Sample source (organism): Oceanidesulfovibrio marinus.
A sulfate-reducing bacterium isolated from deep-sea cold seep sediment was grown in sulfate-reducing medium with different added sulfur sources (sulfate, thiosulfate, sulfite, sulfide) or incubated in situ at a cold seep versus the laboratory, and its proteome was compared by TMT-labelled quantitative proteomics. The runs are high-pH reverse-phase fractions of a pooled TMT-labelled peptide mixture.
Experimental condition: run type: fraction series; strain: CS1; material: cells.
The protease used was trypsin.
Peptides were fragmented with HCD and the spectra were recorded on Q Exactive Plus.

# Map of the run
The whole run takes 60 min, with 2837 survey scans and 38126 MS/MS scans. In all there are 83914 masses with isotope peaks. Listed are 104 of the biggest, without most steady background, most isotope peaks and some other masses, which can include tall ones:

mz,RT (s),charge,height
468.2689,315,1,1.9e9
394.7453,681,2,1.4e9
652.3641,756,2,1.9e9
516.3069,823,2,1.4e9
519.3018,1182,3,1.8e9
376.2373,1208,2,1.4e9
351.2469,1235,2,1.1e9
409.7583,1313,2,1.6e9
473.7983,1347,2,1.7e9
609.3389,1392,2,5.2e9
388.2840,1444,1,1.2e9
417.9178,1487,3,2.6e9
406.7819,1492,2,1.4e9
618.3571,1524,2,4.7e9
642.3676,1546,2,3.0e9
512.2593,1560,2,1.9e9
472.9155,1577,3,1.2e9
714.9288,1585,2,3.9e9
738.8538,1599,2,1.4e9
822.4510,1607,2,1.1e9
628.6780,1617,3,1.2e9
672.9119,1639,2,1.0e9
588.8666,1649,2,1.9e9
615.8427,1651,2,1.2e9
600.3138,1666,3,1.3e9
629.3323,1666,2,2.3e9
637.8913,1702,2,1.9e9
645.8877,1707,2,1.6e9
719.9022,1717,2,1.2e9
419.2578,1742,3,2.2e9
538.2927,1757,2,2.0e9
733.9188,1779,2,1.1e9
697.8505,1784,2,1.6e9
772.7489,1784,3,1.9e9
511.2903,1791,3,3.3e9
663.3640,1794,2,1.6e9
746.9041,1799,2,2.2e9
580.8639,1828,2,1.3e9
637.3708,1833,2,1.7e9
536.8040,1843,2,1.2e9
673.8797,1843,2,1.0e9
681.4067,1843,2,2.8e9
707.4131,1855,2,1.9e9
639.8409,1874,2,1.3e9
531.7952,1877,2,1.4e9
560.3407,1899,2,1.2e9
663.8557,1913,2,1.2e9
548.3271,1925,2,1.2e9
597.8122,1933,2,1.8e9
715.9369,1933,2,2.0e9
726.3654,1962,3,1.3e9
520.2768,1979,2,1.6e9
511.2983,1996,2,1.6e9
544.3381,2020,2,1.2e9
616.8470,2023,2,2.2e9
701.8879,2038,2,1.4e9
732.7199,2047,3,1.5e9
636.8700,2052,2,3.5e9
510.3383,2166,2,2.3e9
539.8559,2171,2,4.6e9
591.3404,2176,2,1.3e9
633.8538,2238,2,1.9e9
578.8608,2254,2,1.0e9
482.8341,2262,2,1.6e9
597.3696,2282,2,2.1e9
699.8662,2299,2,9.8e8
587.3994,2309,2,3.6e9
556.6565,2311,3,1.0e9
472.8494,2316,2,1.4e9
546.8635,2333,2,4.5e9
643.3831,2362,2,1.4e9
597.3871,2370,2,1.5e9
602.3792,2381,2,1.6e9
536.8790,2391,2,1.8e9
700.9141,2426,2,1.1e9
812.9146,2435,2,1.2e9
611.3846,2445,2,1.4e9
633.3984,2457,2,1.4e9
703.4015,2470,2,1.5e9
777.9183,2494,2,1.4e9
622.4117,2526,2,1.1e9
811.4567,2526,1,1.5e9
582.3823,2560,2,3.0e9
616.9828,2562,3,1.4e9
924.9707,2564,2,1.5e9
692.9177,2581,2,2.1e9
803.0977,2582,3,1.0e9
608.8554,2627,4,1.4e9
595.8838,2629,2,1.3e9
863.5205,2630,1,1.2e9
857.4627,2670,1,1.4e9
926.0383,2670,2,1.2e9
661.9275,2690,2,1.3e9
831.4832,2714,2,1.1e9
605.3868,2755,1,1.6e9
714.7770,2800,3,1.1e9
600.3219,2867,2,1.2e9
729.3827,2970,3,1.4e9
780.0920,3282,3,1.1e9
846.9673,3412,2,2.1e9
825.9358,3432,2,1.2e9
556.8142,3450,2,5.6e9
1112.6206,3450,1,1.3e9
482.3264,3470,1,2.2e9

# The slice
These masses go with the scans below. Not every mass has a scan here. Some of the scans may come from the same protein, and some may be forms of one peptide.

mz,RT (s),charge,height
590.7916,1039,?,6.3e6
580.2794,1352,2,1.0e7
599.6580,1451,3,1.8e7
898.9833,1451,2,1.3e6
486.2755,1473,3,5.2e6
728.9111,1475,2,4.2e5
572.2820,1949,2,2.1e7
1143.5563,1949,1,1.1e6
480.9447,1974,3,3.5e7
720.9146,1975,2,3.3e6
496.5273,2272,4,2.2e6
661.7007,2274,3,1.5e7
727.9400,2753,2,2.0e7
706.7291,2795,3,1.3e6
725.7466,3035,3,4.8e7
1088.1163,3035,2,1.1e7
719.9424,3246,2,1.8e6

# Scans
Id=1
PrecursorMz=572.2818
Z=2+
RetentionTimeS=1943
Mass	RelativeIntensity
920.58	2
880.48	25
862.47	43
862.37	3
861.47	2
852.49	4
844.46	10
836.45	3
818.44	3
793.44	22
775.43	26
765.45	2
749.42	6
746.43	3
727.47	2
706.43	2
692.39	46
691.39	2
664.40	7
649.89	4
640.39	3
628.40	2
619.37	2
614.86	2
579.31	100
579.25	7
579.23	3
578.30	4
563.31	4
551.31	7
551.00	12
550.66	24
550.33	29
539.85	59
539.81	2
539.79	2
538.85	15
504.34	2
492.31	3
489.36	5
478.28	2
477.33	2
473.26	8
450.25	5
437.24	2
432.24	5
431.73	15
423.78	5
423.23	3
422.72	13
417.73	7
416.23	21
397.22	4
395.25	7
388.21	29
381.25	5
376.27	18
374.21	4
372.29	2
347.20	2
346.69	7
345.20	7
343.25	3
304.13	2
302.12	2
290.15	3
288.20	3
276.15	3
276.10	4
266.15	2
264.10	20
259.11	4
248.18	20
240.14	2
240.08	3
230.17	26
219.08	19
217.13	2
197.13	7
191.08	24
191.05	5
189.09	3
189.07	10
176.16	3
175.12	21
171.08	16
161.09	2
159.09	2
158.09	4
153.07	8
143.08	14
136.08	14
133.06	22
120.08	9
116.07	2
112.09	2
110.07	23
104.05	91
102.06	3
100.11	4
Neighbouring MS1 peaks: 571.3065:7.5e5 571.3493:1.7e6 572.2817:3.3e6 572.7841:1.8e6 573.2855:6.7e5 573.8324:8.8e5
Matches: {"[+229.1629]-DAYLTSMGG": "99%"}
Source protein: DinB family protein (E8L03_07775, A0ABX6NF30)
Annotation:
* 104.05 = immonium M
* 133.06 = y2
* 136.08 = immonium Y
* 230.17 = tag ion
* 264.10 = y3
* 276.10 = int SMG
* 345.20 = b1
* 416.23 = b2

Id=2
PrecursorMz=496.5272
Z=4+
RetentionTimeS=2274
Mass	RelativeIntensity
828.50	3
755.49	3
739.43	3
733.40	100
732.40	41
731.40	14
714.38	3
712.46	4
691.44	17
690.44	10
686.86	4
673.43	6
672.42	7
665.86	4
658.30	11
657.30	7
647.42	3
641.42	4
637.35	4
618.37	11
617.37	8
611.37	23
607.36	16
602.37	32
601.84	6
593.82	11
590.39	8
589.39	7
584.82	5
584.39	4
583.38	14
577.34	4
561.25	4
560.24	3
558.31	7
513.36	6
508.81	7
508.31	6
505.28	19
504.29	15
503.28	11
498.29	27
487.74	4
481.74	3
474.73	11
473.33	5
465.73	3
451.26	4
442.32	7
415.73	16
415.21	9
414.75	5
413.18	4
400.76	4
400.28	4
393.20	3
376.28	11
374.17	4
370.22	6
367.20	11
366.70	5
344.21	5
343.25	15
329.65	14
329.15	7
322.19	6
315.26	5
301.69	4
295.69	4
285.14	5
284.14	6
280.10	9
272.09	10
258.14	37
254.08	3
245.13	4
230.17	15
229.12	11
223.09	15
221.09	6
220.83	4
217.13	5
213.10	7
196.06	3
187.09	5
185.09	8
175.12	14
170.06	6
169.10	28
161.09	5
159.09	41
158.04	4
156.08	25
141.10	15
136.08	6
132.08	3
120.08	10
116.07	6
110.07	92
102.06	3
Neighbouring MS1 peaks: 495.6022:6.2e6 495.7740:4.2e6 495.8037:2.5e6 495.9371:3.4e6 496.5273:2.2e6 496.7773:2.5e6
Matches: {"[+229.1629]-GGPGLWATQFHPEK[+229.1629]": "99%"}
Source protein: Imidazole glycerol phosphate synthase subunit HisH (hisH, A0A6P1ZDC4)
Annotation:
* 102.06 = immonium E
* 110.07 = immonium H
* 120.08 = immonium F
* 159.09 = immonium W
* 230.17 = tag ion
* 301.69 = y3++
* 344.21 = b2
* 370.22 = y4++
* 376.28 = y1
* 498.29 = b4
* 558.31 = y7++
* 583.38 = a5
* 584.82 = y8-H2O++
* 593.82 = y8++
* 602.37 = y3
* 611.37 = b5
* 686.86 = y9++
* 739.43 = y4

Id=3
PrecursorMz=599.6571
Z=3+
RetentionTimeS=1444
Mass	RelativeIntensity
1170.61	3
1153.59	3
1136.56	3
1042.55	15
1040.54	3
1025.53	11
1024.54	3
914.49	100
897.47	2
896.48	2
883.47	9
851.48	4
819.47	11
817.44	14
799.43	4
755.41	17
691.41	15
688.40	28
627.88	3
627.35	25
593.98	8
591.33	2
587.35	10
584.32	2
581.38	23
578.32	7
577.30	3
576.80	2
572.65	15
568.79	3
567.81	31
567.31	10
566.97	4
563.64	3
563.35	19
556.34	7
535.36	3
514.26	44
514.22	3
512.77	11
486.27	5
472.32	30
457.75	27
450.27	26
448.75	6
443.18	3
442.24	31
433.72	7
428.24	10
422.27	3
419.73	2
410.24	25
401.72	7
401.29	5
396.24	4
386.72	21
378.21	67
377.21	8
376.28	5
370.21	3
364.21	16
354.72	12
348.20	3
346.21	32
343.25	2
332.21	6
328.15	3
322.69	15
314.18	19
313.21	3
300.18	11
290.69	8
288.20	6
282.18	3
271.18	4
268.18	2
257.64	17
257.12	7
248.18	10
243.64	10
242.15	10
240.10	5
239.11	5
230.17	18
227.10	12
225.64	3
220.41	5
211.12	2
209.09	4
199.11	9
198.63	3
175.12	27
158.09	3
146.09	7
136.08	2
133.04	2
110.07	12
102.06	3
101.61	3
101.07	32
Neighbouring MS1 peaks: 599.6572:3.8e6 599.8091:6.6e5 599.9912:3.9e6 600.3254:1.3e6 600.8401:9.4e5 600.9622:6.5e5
Matches: {"[+229.1629]-M[+15.9949]HLQQPETDAILR": "99%"}
Source protein: DinB family protein (E8L03_07775, A0ABX6NF30)
Annotation:
* 101.07 = immonium Q
* 102.06 = immonium E
* 110.07 = immonium H
* 158.09 = y1-NH3
* 175.12 = y1
* 199.11 = int PE-CO
* 209.09 = int PE-H2O
* 227.10 = int PE
* 230.17 = tag ion
* 242.15 = int LQ
* 257.12 = int QQ
* 257.64 = b2++
* 271.18 = y2-NH3
* 288.20 = y2
* 314.18 = b3++
* 328.15 = int PET
* 370.21 = int LQQ
* 377.21 = b1
* 378.21 = b4++
* 401.29 = y3
* 433.72 = b5-NH3++
* 442.24 = b5++
* 443.18 = int PETD
* 448.75 = y8-H2O++
* 450.27 = b2-CH4SO
* 457.75 = y8++
* 472.32 = y4
* 486.27 = a2
* 512.77 = y9-H2O++
* 514.22 = int PETDA
* 514.26 = b2
* 563.35 = b3-CH4SO
* 576.80 = y10-H2O++
* 577.30 = y10-NH3++
* 578.32 = prec-CH4SO+++
* 587.35 = y5
* 593.98 = prec-NH3+++
* 627.35 = b3
* 688.40 = y6
* 691.41 = b4-CH4SO
* 755.41 = b4
* 799.43 = y7-H2O
* 817.44 = y7
* 819.47 = b5-CH4SO
* 883.47 = b5
* 896.48 = y8-H2O
* 897.47 = y8-NH3
* 914.49 = y8
* 1024.54 = y9-H2O
* 1025.53 = y9-NH3
* 1042.55 = y9
* 1153.59 = y10-NH3
* 1170.61 = y10

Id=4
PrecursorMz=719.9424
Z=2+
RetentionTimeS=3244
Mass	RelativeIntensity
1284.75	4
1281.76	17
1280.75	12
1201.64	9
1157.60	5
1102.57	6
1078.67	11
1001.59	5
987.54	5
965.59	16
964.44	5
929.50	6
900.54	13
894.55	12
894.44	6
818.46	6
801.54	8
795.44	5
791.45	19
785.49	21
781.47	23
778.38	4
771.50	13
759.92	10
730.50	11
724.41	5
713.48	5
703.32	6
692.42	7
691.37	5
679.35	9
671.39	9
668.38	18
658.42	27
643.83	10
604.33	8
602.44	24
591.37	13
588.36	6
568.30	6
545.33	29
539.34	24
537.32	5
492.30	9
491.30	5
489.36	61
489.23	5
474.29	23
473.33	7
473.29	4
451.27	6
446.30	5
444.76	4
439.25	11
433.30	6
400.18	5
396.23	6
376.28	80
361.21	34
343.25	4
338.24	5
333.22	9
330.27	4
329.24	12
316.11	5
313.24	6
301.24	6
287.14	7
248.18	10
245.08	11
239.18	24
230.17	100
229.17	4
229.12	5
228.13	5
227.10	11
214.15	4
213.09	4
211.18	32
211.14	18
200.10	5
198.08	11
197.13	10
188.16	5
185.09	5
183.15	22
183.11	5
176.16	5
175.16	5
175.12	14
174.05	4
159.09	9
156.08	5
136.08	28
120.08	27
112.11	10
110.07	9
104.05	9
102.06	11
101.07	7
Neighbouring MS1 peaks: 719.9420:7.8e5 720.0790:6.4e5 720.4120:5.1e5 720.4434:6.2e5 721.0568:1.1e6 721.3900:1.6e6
Matches: {"[+229.1629]-MLAILEYK[+229.1629]": "99%"}
Source protein: Imidazole glycerol phosphate synthase subunit HisH (hisH, A0A6P1ZDC4)
Annotation:
* 102.06 = immonium E
* 104.05 = immonium M
* 136.08 = immonium Y
* 230.17 = tag ion
* 333.22 = a1
* 361.21 = b1
* 376.28 = y1
* 446.30 = a2
* 474.29 = b2
* 539.34 = y2
* 545.33 = b3
* 658.42 = b4
* 668.38 = y3
* 771.50 = b5
* 781.47 = y4
* 894.55 = y5
* 900.54 = b6
* 965.59 = y6
* 1078.67 = y7

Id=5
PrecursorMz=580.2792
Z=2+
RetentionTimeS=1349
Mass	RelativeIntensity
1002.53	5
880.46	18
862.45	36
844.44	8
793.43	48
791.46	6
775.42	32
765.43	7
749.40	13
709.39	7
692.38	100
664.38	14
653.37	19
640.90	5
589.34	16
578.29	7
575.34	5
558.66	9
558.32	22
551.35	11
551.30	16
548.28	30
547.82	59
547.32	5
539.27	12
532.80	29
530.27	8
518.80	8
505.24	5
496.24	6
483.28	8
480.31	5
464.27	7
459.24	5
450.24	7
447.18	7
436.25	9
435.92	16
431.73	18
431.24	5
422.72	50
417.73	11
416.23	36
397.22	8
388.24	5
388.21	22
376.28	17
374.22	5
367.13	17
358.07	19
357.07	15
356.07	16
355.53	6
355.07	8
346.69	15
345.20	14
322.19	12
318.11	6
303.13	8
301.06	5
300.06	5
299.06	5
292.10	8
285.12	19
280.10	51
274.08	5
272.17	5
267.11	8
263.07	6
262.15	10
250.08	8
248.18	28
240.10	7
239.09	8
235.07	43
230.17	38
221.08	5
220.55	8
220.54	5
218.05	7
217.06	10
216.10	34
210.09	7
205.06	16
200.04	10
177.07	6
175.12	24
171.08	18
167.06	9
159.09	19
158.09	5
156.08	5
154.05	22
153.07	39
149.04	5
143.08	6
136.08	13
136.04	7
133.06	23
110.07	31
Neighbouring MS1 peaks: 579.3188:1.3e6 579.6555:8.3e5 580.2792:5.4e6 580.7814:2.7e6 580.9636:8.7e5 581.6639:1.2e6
Against scan 1, the neutral mass is about 15.99 Da heavier. Recurring here: that scan's b1, b2 and y2. Moved by the same mass: that scan's y3 to 280.10.
Matches: {"[+229.1629]-DAYLTSM[+15.9949]GG": "99%"}
Source protein: DinB family protein (E8L03_07775, A0ABX6NF30)
Annotation:
* 133.06 = y2
* 136.08 = immonium Y
* 216.10 = y3-CH4SO
* 230.17 = tag ion
* 274.08 = int SM[+15.9949]G-H2O
* 280.10 = y3
* 292.10 = int SM[+15.9949]G
* 303.13 = y4-CH4SO
* 345.20 = b1
* 367.13 = y4
* 388.24 = a2
* 416.23 = b2
* 548.28 = prec-CH4SO++
* 551.30 = a3
* 664.38 = a4
* 692.38 = b4
* 765.43 = a5
* 775.42 = b5-H2O
* 793.43 = b5
* 862.45 = b6-H2O
* 880.46 = b6

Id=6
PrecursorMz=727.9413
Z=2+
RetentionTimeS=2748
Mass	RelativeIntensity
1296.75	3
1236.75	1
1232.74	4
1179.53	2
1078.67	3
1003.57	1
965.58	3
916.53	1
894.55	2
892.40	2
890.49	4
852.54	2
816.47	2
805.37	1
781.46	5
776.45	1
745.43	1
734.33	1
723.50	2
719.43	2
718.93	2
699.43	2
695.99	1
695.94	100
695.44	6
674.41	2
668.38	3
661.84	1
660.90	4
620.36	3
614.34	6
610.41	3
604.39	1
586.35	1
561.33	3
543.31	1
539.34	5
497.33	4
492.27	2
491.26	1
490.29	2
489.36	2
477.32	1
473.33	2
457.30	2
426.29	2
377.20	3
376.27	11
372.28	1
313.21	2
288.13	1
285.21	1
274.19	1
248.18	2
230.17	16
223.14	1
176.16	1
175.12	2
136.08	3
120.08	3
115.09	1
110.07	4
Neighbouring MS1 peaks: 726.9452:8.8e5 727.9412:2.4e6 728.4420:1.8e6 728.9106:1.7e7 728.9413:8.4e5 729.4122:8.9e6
Against scan 4, the neutral mass is about 16.00 Da heavier. Shared peaks include scan 4's y1, y2, y3, y4, y5, y6 and y7. Moved by the same mass: that scan's b1 to 377.20, b2 to 490.29, b3 to 561.33, b4 to 674.41, b6 to 916.53.
Matches: {"[+229.1629]-M[+15.9949]LAILEYK[+229.1629]": "99%"}
Source protein: Imidazole glycerol phosphate synthase subunit HisH (hisH, A0A6P1ZDC4)
Annotation:
* 136.08 = immonium Y
* 230.17 = tag ion
* 376.27 = y1
* 377.20 = b1
* 426.29 = b2-CH4SO
* 490.29 = b2
* 497.33 = b3-CH4SO
* 539.34 = y2
* 561.33 = b3
* 610.41 = b4-CH4SO
* 668.38 = y3
* 674.41 = b4
* 695.94 = prec-CH4SO++
* 718.93 = prec-H2O++
* 719.43 = prec-NH3++
* 723.50 = b5-CH4SO
* 781.46 = y4
* 852.54 = b6-CH4SO
* 894.55 = y5
* 916.53 = b6
* 965.58 = y6
* 1078.67 = y7

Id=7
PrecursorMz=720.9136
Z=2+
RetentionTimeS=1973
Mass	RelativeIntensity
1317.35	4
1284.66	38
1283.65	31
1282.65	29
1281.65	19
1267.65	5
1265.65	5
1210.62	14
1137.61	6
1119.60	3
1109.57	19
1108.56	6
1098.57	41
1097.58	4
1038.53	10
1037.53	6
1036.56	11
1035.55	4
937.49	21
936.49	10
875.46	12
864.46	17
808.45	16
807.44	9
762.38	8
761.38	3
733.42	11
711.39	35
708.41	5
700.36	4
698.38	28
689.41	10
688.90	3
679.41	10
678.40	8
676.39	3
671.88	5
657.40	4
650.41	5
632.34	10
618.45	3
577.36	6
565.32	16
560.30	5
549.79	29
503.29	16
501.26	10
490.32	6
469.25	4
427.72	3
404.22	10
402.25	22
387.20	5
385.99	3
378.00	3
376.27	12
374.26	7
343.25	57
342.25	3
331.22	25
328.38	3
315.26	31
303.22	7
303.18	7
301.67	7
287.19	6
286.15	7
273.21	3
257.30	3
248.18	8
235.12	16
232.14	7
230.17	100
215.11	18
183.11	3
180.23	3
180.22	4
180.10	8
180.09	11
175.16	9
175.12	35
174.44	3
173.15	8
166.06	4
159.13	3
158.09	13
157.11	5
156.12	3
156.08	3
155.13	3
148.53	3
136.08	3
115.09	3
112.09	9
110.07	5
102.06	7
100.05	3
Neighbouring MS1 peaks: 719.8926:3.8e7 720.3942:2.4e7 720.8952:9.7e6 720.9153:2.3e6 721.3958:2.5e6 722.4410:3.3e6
Matches: {"[+229.1629]-IPHMGWNK[+229.1629]": "99%"}
Source protein: Imidazole glycerol phosphate synthase subunit HisH (hisH, A0A6P1ZDC4)
Annotation:
* 110.07 = immonium H
* 230.17 = tag ion
* 315.26 = a1
* 343.25 = b1
* 376.27 = y1
* 490.32 = y2
* 501.26 = y6++
* 549.79 = y7++
* 577.36 = b3
* 676.39 = y3
* 708.41 = b4
* 733.42 = y4
* 864.46 = y5
* 1098.57 = y7
Further peaks fit a co-eluting peptide: [+229.1629]-TAYLEEVTAGR, 2+, precursor 719.89. Ions: y1 175.12, y2 232.14, y3 303.18, b2 402.25, y4 404.22, y5 503.29, b3 565.32, y6 632.34, b4 678.40, y7 761.38, b5 807.44, b6 936.49, b7 1035.55, y10 1108.56

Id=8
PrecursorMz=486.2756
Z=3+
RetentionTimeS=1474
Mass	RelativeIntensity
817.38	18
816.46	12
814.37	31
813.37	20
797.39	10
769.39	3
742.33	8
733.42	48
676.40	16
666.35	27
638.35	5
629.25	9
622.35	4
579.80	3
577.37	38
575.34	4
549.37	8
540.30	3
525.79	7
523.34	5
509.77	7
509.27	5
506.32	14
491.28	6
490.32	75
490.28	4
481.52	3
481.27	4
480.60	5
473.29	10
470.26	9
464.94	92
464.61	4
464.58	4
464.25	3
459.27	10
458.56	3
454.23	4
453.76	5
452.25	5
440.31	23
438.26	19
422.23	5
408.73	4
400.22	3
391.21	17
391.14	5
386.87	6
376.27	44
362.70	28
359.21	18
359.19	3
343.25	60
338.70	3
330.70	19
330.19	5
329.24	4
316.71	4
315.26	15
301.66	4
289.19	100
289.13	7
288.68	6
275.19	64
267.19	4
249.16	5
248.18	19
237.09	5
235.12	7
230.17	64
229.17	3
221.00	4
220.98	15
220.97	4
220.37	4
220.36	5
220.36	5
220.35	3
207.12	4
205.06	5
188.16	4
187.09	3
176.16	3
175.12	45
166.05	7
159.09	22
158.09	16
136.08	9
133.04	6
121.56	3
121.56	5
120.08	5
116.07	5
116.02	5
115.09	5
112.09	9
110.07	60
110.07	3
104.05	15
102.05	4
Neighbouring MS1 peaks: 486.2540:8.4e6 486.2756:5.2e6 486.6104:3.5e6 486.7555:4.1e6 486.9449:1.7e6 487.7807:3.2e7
Against scan 7, the neutral mass is about 15.99 Da heavier. Recurring here: scan 7's b1, b3, y1, y2, y3 and y4.
Matches: {"[+229.1629]-IPHM[+15.9949]GWNK[+229.1629]": "99%"}
Source protein: Imidazole glycerol phosphate synthase subunit HisH (hisH, A0A6P1ZDC4)
Annotation:
* 104.05 = immonium M
* 110.07 = immonium H
* 159.09 = immonium W
* 205.06 = int M[+15.9949]G
* 207.12 = int PH-CO
* 230.17 = tag ion
* 235.12 = int PH
* 289.19 = b3++
* 315.26 = a1
* 330.19 = y3-NH3++
* 338.70 = y3++
* 343.25 = b1
* 362.70 = b4++
* 376.27 = y1
* 391.14 = int M[+15.9949]GW
* 391.21 = b5++
* 440.31 = b2
* 464.94 = prec-CH4SO+++
* 473.29 = y2-NH3
* 480.60 = prec-NH3+++
* 490.32 = y2
* 549.37 = a3
* 577.37 = b3
* 676.40 = y3
* 733.42 = y4

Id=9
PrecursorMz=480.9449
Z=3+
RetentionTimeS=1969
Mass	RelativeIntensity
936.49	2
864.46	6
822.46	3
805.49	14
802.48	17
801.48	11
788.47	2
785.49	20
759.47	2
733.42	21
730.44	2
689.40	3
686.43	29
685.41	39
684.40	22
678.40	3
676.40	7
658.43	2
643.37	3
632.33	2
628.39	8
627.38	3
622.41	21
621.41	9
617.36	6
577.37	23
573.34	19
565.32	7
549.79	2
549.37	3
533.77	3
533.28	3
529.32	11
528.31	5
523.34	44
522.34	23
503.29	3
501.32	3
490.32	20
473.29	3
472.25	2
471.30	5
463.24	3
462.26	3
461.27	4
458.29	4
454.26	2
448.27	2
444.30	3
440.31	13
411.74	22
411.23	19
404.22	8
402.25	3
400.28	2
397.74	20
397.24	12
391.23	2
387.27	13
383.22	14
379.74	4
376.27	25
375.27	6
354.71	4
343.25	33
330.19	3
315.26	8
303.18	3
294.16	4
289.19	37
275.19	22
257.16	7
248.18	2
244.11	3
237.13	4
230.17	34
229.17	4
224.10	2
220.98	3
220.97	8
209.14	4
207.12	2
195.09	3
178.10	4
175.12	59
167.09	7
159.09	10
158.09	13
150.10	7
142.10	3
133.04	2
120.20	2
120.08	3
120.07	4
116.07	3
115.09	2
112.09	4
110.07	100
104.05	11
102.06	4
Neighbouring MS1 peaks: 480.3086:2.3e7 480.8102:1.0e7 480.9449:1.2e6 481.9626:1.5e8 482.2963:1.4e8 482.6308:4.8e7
Same neutral mass as scan 7, at another charge and at about the same time. The peaks in common include scan 7's b1, b3, y1, y2, y3, y4, y5 and y7++.
Matches: {"[+229.1629]-IPHMGWNK[+229.1629]": "99%"}
Source protein: Imidazole glycerol phosphate synthase subunit HisH (hisH, A0A6P1ZDC4)
Annotation:
* 104.05 = immonium M
* 110.07 = immonium H
* 159.09 = immonium W
* 230.17 = tag ion
* 289.19 = b3++
* 315.26 = a1
* 330.19 = y3-NH3++
* 343.25 = b1
* 354.71 = b4++
* 376.27 = y1
* 383.22 = b5++
* 440.31 = b2
* 473.29 = y2-NH3
* 490.32 = y2
* 533.28 = b7++
* 549.37 = a3
* 549.79 = y7++
* 577.37 = b3
* 676.40 = y3
* 733.42 = y4
* 864.46 = y5

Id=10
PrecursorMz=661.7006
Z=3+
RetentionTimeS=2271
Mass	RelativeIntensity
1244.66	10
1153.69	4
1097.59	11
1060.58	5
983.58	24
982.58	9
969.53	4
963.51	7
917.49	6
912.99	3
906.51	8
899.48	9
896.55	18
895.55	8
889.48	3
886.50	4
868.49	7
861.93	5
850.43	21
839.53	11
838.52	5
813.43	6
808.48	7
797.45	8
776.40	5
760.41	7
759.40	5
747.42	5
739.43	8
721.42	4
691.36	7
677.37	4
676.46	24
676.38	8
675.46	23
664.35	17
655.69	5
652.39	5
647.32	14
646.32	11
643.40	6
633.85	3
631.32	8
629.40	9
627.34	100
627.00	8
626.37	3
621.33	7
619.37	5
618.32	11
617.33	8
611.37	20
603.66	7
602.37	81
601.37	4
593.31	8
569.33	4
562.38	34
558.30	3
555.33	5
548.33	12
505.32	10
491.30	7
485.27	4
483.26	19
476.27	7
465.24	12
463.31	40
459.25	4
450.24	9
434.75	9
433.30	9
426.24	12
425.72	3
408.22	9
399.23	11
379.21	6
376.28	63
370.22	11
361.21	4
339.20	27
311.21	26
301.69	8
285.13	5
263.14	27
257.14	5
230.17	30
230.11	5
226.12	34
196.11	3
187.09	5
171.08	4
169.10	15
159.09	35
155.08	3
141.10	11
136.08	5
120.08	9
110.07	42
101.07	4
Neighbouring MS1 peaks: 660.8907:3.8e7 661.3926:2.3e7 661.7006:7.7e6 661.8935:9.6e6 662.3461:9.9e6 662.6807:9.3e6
Same neutral mass as scan 2, at another charge and at about the same time. Recurring here: that scan's b5, y1, y3, y3++, y4, y4++ and y7++.
Matches: {"[+229.1629]-GGPGLWATQFHPEK[+229.1629]": "99%"}
Source protein: Imidazole glycerol phosphate synthase subunit HisH (hisH, A0A6P1ZDC4)
Annotation:
* 101.07 = immonium Q
* 110.07 = immonium H
* 120.08 = immonium F
* 159.09 = immonium W
* 230.17 = tag ion
* 301.69 = y3++
* 361.21 = y4-H2O++
* 370.22 = y4++
* 376.28 = y1
* 434.75 = y5-H2O++
* 505.32 = y2
* 558.30 = y7++
* 602.37 = y3
* 611.37 = b5
* 655.69 = prec-H2O+++
* 691.36 = b11++
* 721.42 = y4-H2O
* 739.43 = y4
* 797.45 = b6
* 868.49 = b7
* 886.50 = y5
* 969.53 = b8
* 1097.59 = b9
* 1244.66 = b10

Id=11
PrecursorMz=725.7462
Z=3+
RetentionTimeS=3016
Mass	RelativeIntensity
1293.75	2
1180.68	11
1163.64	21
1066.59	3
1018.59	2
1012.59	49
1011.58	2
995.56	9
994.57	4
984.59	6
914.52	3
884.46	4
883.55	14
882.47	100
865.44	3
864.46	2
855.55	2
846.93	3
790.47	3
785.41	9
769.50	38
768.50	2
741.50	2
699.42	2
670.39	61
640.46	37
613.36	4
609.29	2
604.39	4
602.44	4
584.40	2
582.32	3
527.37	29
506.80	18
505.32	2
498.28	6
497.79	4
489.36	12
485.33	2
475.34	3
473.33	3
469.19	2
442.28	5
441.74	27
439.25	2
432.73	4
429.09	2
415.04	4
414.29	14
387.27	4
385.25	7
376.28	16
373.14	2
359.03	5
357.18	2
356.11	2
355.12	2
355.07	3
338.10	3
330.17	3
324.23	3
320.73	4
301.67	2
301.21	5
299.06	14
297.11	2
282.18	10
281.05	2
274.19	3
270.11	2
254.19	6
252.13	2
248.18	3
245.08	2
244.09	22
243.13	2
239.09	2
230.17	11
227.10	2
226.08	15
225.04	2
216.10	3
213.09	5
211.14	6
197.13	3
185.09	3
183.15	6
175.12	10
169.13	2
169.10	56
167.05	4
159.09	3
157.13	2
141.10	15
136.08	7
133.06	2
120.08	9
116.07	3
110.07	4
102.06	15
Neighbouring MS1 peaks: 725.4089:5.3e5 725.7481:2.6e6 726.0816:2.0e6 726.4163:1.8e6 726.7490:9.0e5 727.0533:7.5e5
Matches: {"[+229.1629]-AILLENEPAIPDGPEIVR": "99%"}
Source protein: AI-2E family transporter (E8L03_06095, A0ABX6ND52)
Annotation:
* 102.06 = immonium E
* 141.10 = int PA-CO
* 169.10 = int PA
* 175.12 = y1
* 183.15 = int IP-CO
* 185.09 = int PD-CO
* 211.14 = int IP
* 213.09 = int PD
* 216.10 = int EN-CO
* 226.08 = int EN-H2O
* 227.10 = int EP
* 230.17 = tag ion
* 243.13 = int LE
* 244.09 = int EN
* 270.11 = int PDG
* 274.19 = y2
* 282.18 = int PAI
* 301.21 = b1
* 355.12 = int ENE-H2O
* 357.18 = int LEN
* 373.14 = int ENE
* 387.27 = y3
* 414.29 = b2
* 432.73 = y8-H2O++
* 439.25 = int PEIV
* 441.74 = y8++
* 498.28 = y9++
* 527.37 = b3
* 582.32 = y11++
* 609.29 = int PDGPEI
* 613.36 = y5
* 640.46 = b4
* 670.39 = y6
* 741.50 = a5
* 769.50 = b5
* 785.41 = y7
* 855.55 = a6
* 864.46 = y8-H2O
* 865.44 = y8-NH3
* 882.47 = y8
* 883.55 = b6
* 984.59 = a7
* 994.57 = b7-H2O
* 995.56 = y9
* 1012.59 = b7
* 1066.59 = y10
* 1163.64 = y11
* 1180.68 = b9
* 1293.75 = b10

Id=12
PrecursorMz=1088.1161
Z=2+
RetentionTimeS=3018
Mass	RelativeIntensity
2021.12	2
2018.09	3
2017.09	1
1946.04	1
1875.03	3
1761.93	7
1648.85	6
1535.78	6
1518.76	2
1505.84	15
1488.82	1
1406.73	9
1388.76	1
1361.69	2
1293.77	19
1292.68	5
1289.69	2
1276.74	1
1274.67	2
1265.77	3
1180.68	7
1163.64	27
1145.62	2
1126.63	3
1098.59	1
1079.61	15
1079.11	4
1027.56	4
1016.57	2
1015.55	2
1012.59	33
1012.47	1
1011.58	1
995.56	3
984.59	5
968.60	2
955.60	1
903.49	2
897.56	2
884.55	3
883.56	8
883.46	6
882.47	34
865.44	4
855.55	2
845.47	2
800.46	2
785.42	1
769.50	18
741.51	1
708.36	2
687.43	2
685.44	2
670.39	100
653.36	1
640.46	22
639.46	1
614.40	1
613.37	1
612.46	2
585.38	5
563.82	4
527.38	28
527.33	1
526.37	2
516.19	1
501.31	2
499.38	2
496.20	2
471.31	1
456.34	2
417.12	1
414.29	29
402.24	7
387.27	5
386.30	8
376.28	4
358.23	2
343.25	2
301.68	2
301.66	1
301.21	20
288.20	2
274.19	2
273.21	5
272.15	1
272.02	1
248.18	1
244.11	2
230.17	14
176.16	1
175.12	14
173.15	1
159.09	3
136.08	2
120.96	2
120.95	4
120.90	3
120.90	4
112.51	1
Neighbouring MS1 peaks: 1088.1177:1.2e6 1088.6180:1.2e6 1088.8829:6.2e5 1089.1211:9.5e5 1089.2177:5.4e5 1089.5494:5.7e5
The same neutral mass as scan 11, in a different charge state and at about the same time. Recurring here: scan 11's y2, y3, y5, y6, y7, y8, y9 and y11.
Matches: {"[+229.1629]-AILLENEPAIPDGPEIVR": "99%"}
Source protein: AI-2E family transporter (E8L03_06095, A0ABX6ND52)
Annotation:
* 175.12 = y1
* 230.17 = tag ion
* 273.21 = a1
* 274.19 = y2
* 301.21 = b1
* 386.30 = a2
* 387.27 = y3
* 414.29 = b2
* 496.20 = int PDGPE
* 499.38 = a3
* 527.38 = b3
* 612.46 = a4
* 613.37 = y5
* 640.46 = b4
* 653.36 = y6-NH3
* 670.39 = y6
* 741.51 = a5
* 769.50 = b5
* 785.42 = y7
* 865.44 = y8-NH3
* 882.47 = y8
* 984.59 = a7
* 995.56 = y9
* 1012.59 = b7
* 1079.11 = prec-H2O++
* 1079.61 = prec-NH3++
* 1163.64 = y11
* 1180.68 = b9
* 1265.77 = a10
* 1274.67 = y12-H2O
* 1276.74 = b10-NH3
* 1292.68 = y12
* 1293.77 = b10
* 1406.73 = y13
* 1488.82 = b12-NH3
* 1505.84 = b12
* 1535.78 = y14
* 1648.85 = y15
* 1761.93 = y16
* 1875.03 = y17
Further peaks fit a co-eluting peptide: [+229.1629]-LIEPSSGNVYVDGEDVAQM[+15.9949]SQDALVNLR, 3+, precursor 1088.88. Ions: y2 288.20, y3 402.24, b2 456.34, y4 501.31, b3 585.38, y5 614.40, y6 685.44, y7 800.46, y9 1015.55, b8 1027.56, b9 1126.63, b10 1289.69, y12 1361.69, b11 1388.76

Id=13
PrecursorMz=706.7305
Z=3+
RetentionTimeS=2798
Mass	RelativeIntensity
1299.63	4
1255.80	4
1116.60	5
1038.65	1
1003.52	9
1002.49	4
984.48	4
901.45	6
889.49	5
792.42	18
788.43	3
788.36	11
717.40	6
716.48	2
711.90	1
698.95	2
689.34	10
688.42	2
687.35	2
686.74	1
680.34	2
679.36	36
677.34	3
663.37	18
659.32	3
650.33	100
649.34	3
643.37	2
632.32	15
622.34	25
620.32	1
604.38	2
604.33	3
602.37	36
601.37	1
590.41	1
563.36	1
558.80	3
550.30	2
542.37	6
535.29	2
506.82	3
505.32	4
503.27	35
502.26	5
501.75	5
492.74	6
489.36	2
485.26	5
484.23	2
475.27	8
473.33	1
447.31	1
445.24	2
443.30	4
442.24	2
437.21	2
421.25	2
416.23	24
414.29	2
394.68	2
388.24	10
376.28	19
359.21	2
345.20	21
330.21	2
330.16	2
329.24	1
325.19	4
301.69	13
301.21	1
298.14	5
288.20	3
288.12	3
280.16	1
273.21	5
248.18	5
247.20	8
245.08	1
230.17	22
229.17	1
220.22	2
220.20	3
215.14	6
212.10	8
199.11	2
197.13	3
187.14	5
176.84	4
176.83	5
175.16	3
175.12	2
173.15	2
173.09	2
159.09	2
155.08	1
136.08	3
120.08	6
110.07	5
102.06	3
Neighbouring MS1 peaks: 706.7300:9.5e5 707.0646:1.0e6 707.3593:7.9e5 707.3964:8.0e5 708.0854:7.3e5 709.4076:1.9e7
Matches: {"ALDHLEIPNIITADPEK[+229.1629]": "99%"}
Source protein: Imidazole glycerol phosphate synthase subunit HisH (hisH, A0A6P1ZDC4)
Annotation:
* 102.06 = immonium E
* 110.07 = immonium H
* 230.17 = tag ion
* 288.12 = int TAD
* 301.69 = y3++
* 325.19 = int IPN
* 359.21 = y4++
* 376.28 = y1
* 437.21 = b4
* 445.24 = b8++
* 502.26 = b9++
* 505.32 = y2
* 550.30 = b5
* 558.80 = b10++
* 602.37 = y3
* 711.90 = y11-NH3++
* 717.40 = y4
* 788.43 = y5
* 792.42 = b7
* 1003.52 = b9
* 1116.60 = b10

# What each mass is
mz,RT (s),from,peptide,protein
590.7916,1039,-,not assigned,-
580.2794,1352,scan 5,[+229.1629]-DAYLTSM[+15.9949]GG,DinB family protein (A0ABX6NF30)
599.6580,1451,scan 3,[+229.1629]-M[+15.9949]HLQQPETDAILR,DinB family protein (A0ABX6NF30)
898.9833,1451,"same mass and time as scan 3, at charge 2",[+229.1629]-M[+15.9949]HLQQPETDAILR,DinB family protein (A0ABX6NF30)
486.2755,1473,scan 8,[+229.1629]-IPHM[+15.9949]GWNK[+229.1629],hisH
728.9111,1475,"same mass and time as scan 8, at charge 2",[+229.1629]-IPHM[+15.9949]GWNK[+229.1629],hisH
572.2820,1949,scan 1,[+229.1629]-DAYLTSMGG,DinB family protein (A0ABX6NF30)
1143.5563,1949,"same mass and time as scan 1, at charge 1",[+229.1629]-DAYLTSMGG,DinB family protein (A0ABX6NF30)
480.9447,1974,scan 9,[+229.1629]-IPHMGWNK[+229.1629],hisH
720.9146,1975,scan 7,[+229.1629]-IPHMGWNK[+229.1629],hisH
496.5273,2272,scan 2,[+229.1629]-GGPGLWATQFHPEK[+229.1629],hisH
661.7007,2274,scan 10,[+229.1629]-GGPGLWATQFHPEK[+229.1629],hisH
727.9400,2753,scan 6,[+229.1629]-M[+15.9949]LAILEYK[+229.1629],hisH
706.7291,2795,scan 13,ALDHLEIPNIITADPEK[+229.1629],hisH
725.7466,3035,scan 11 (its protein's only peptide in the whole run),[+229.1629]-AILLENEPAIPDGPEIVR,AI-2E family transporter (A0ABX6ND52) (rests on one peptide)
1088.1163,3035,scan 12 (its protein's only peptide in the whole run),[+229.1629]-AILLENEPAIPDGPEIVR,AI-2E family transporter (A0ABX6ND52) (rests on one peptide)
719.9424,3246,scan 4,[+229.1629]-MLAILEYK[+229.1629],hisH

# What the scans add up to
- Scans 1, 3 and 5: 2 peptides of DinB family protein (E8L03_07775, A0ABX6NF30). These scans cover residues 1-13 and 159-167 of its 167 residues.
- Scans 2, 4, 6, 7, 8, 9, 10 and 13: 4 peptides of Imidazole glycerol phosphate synthase subunit HisH (hisH, A0A6P1ZDC4). These scans cover residues 1-8, 18-34, 121-128 and 177-190 of its 213 residues.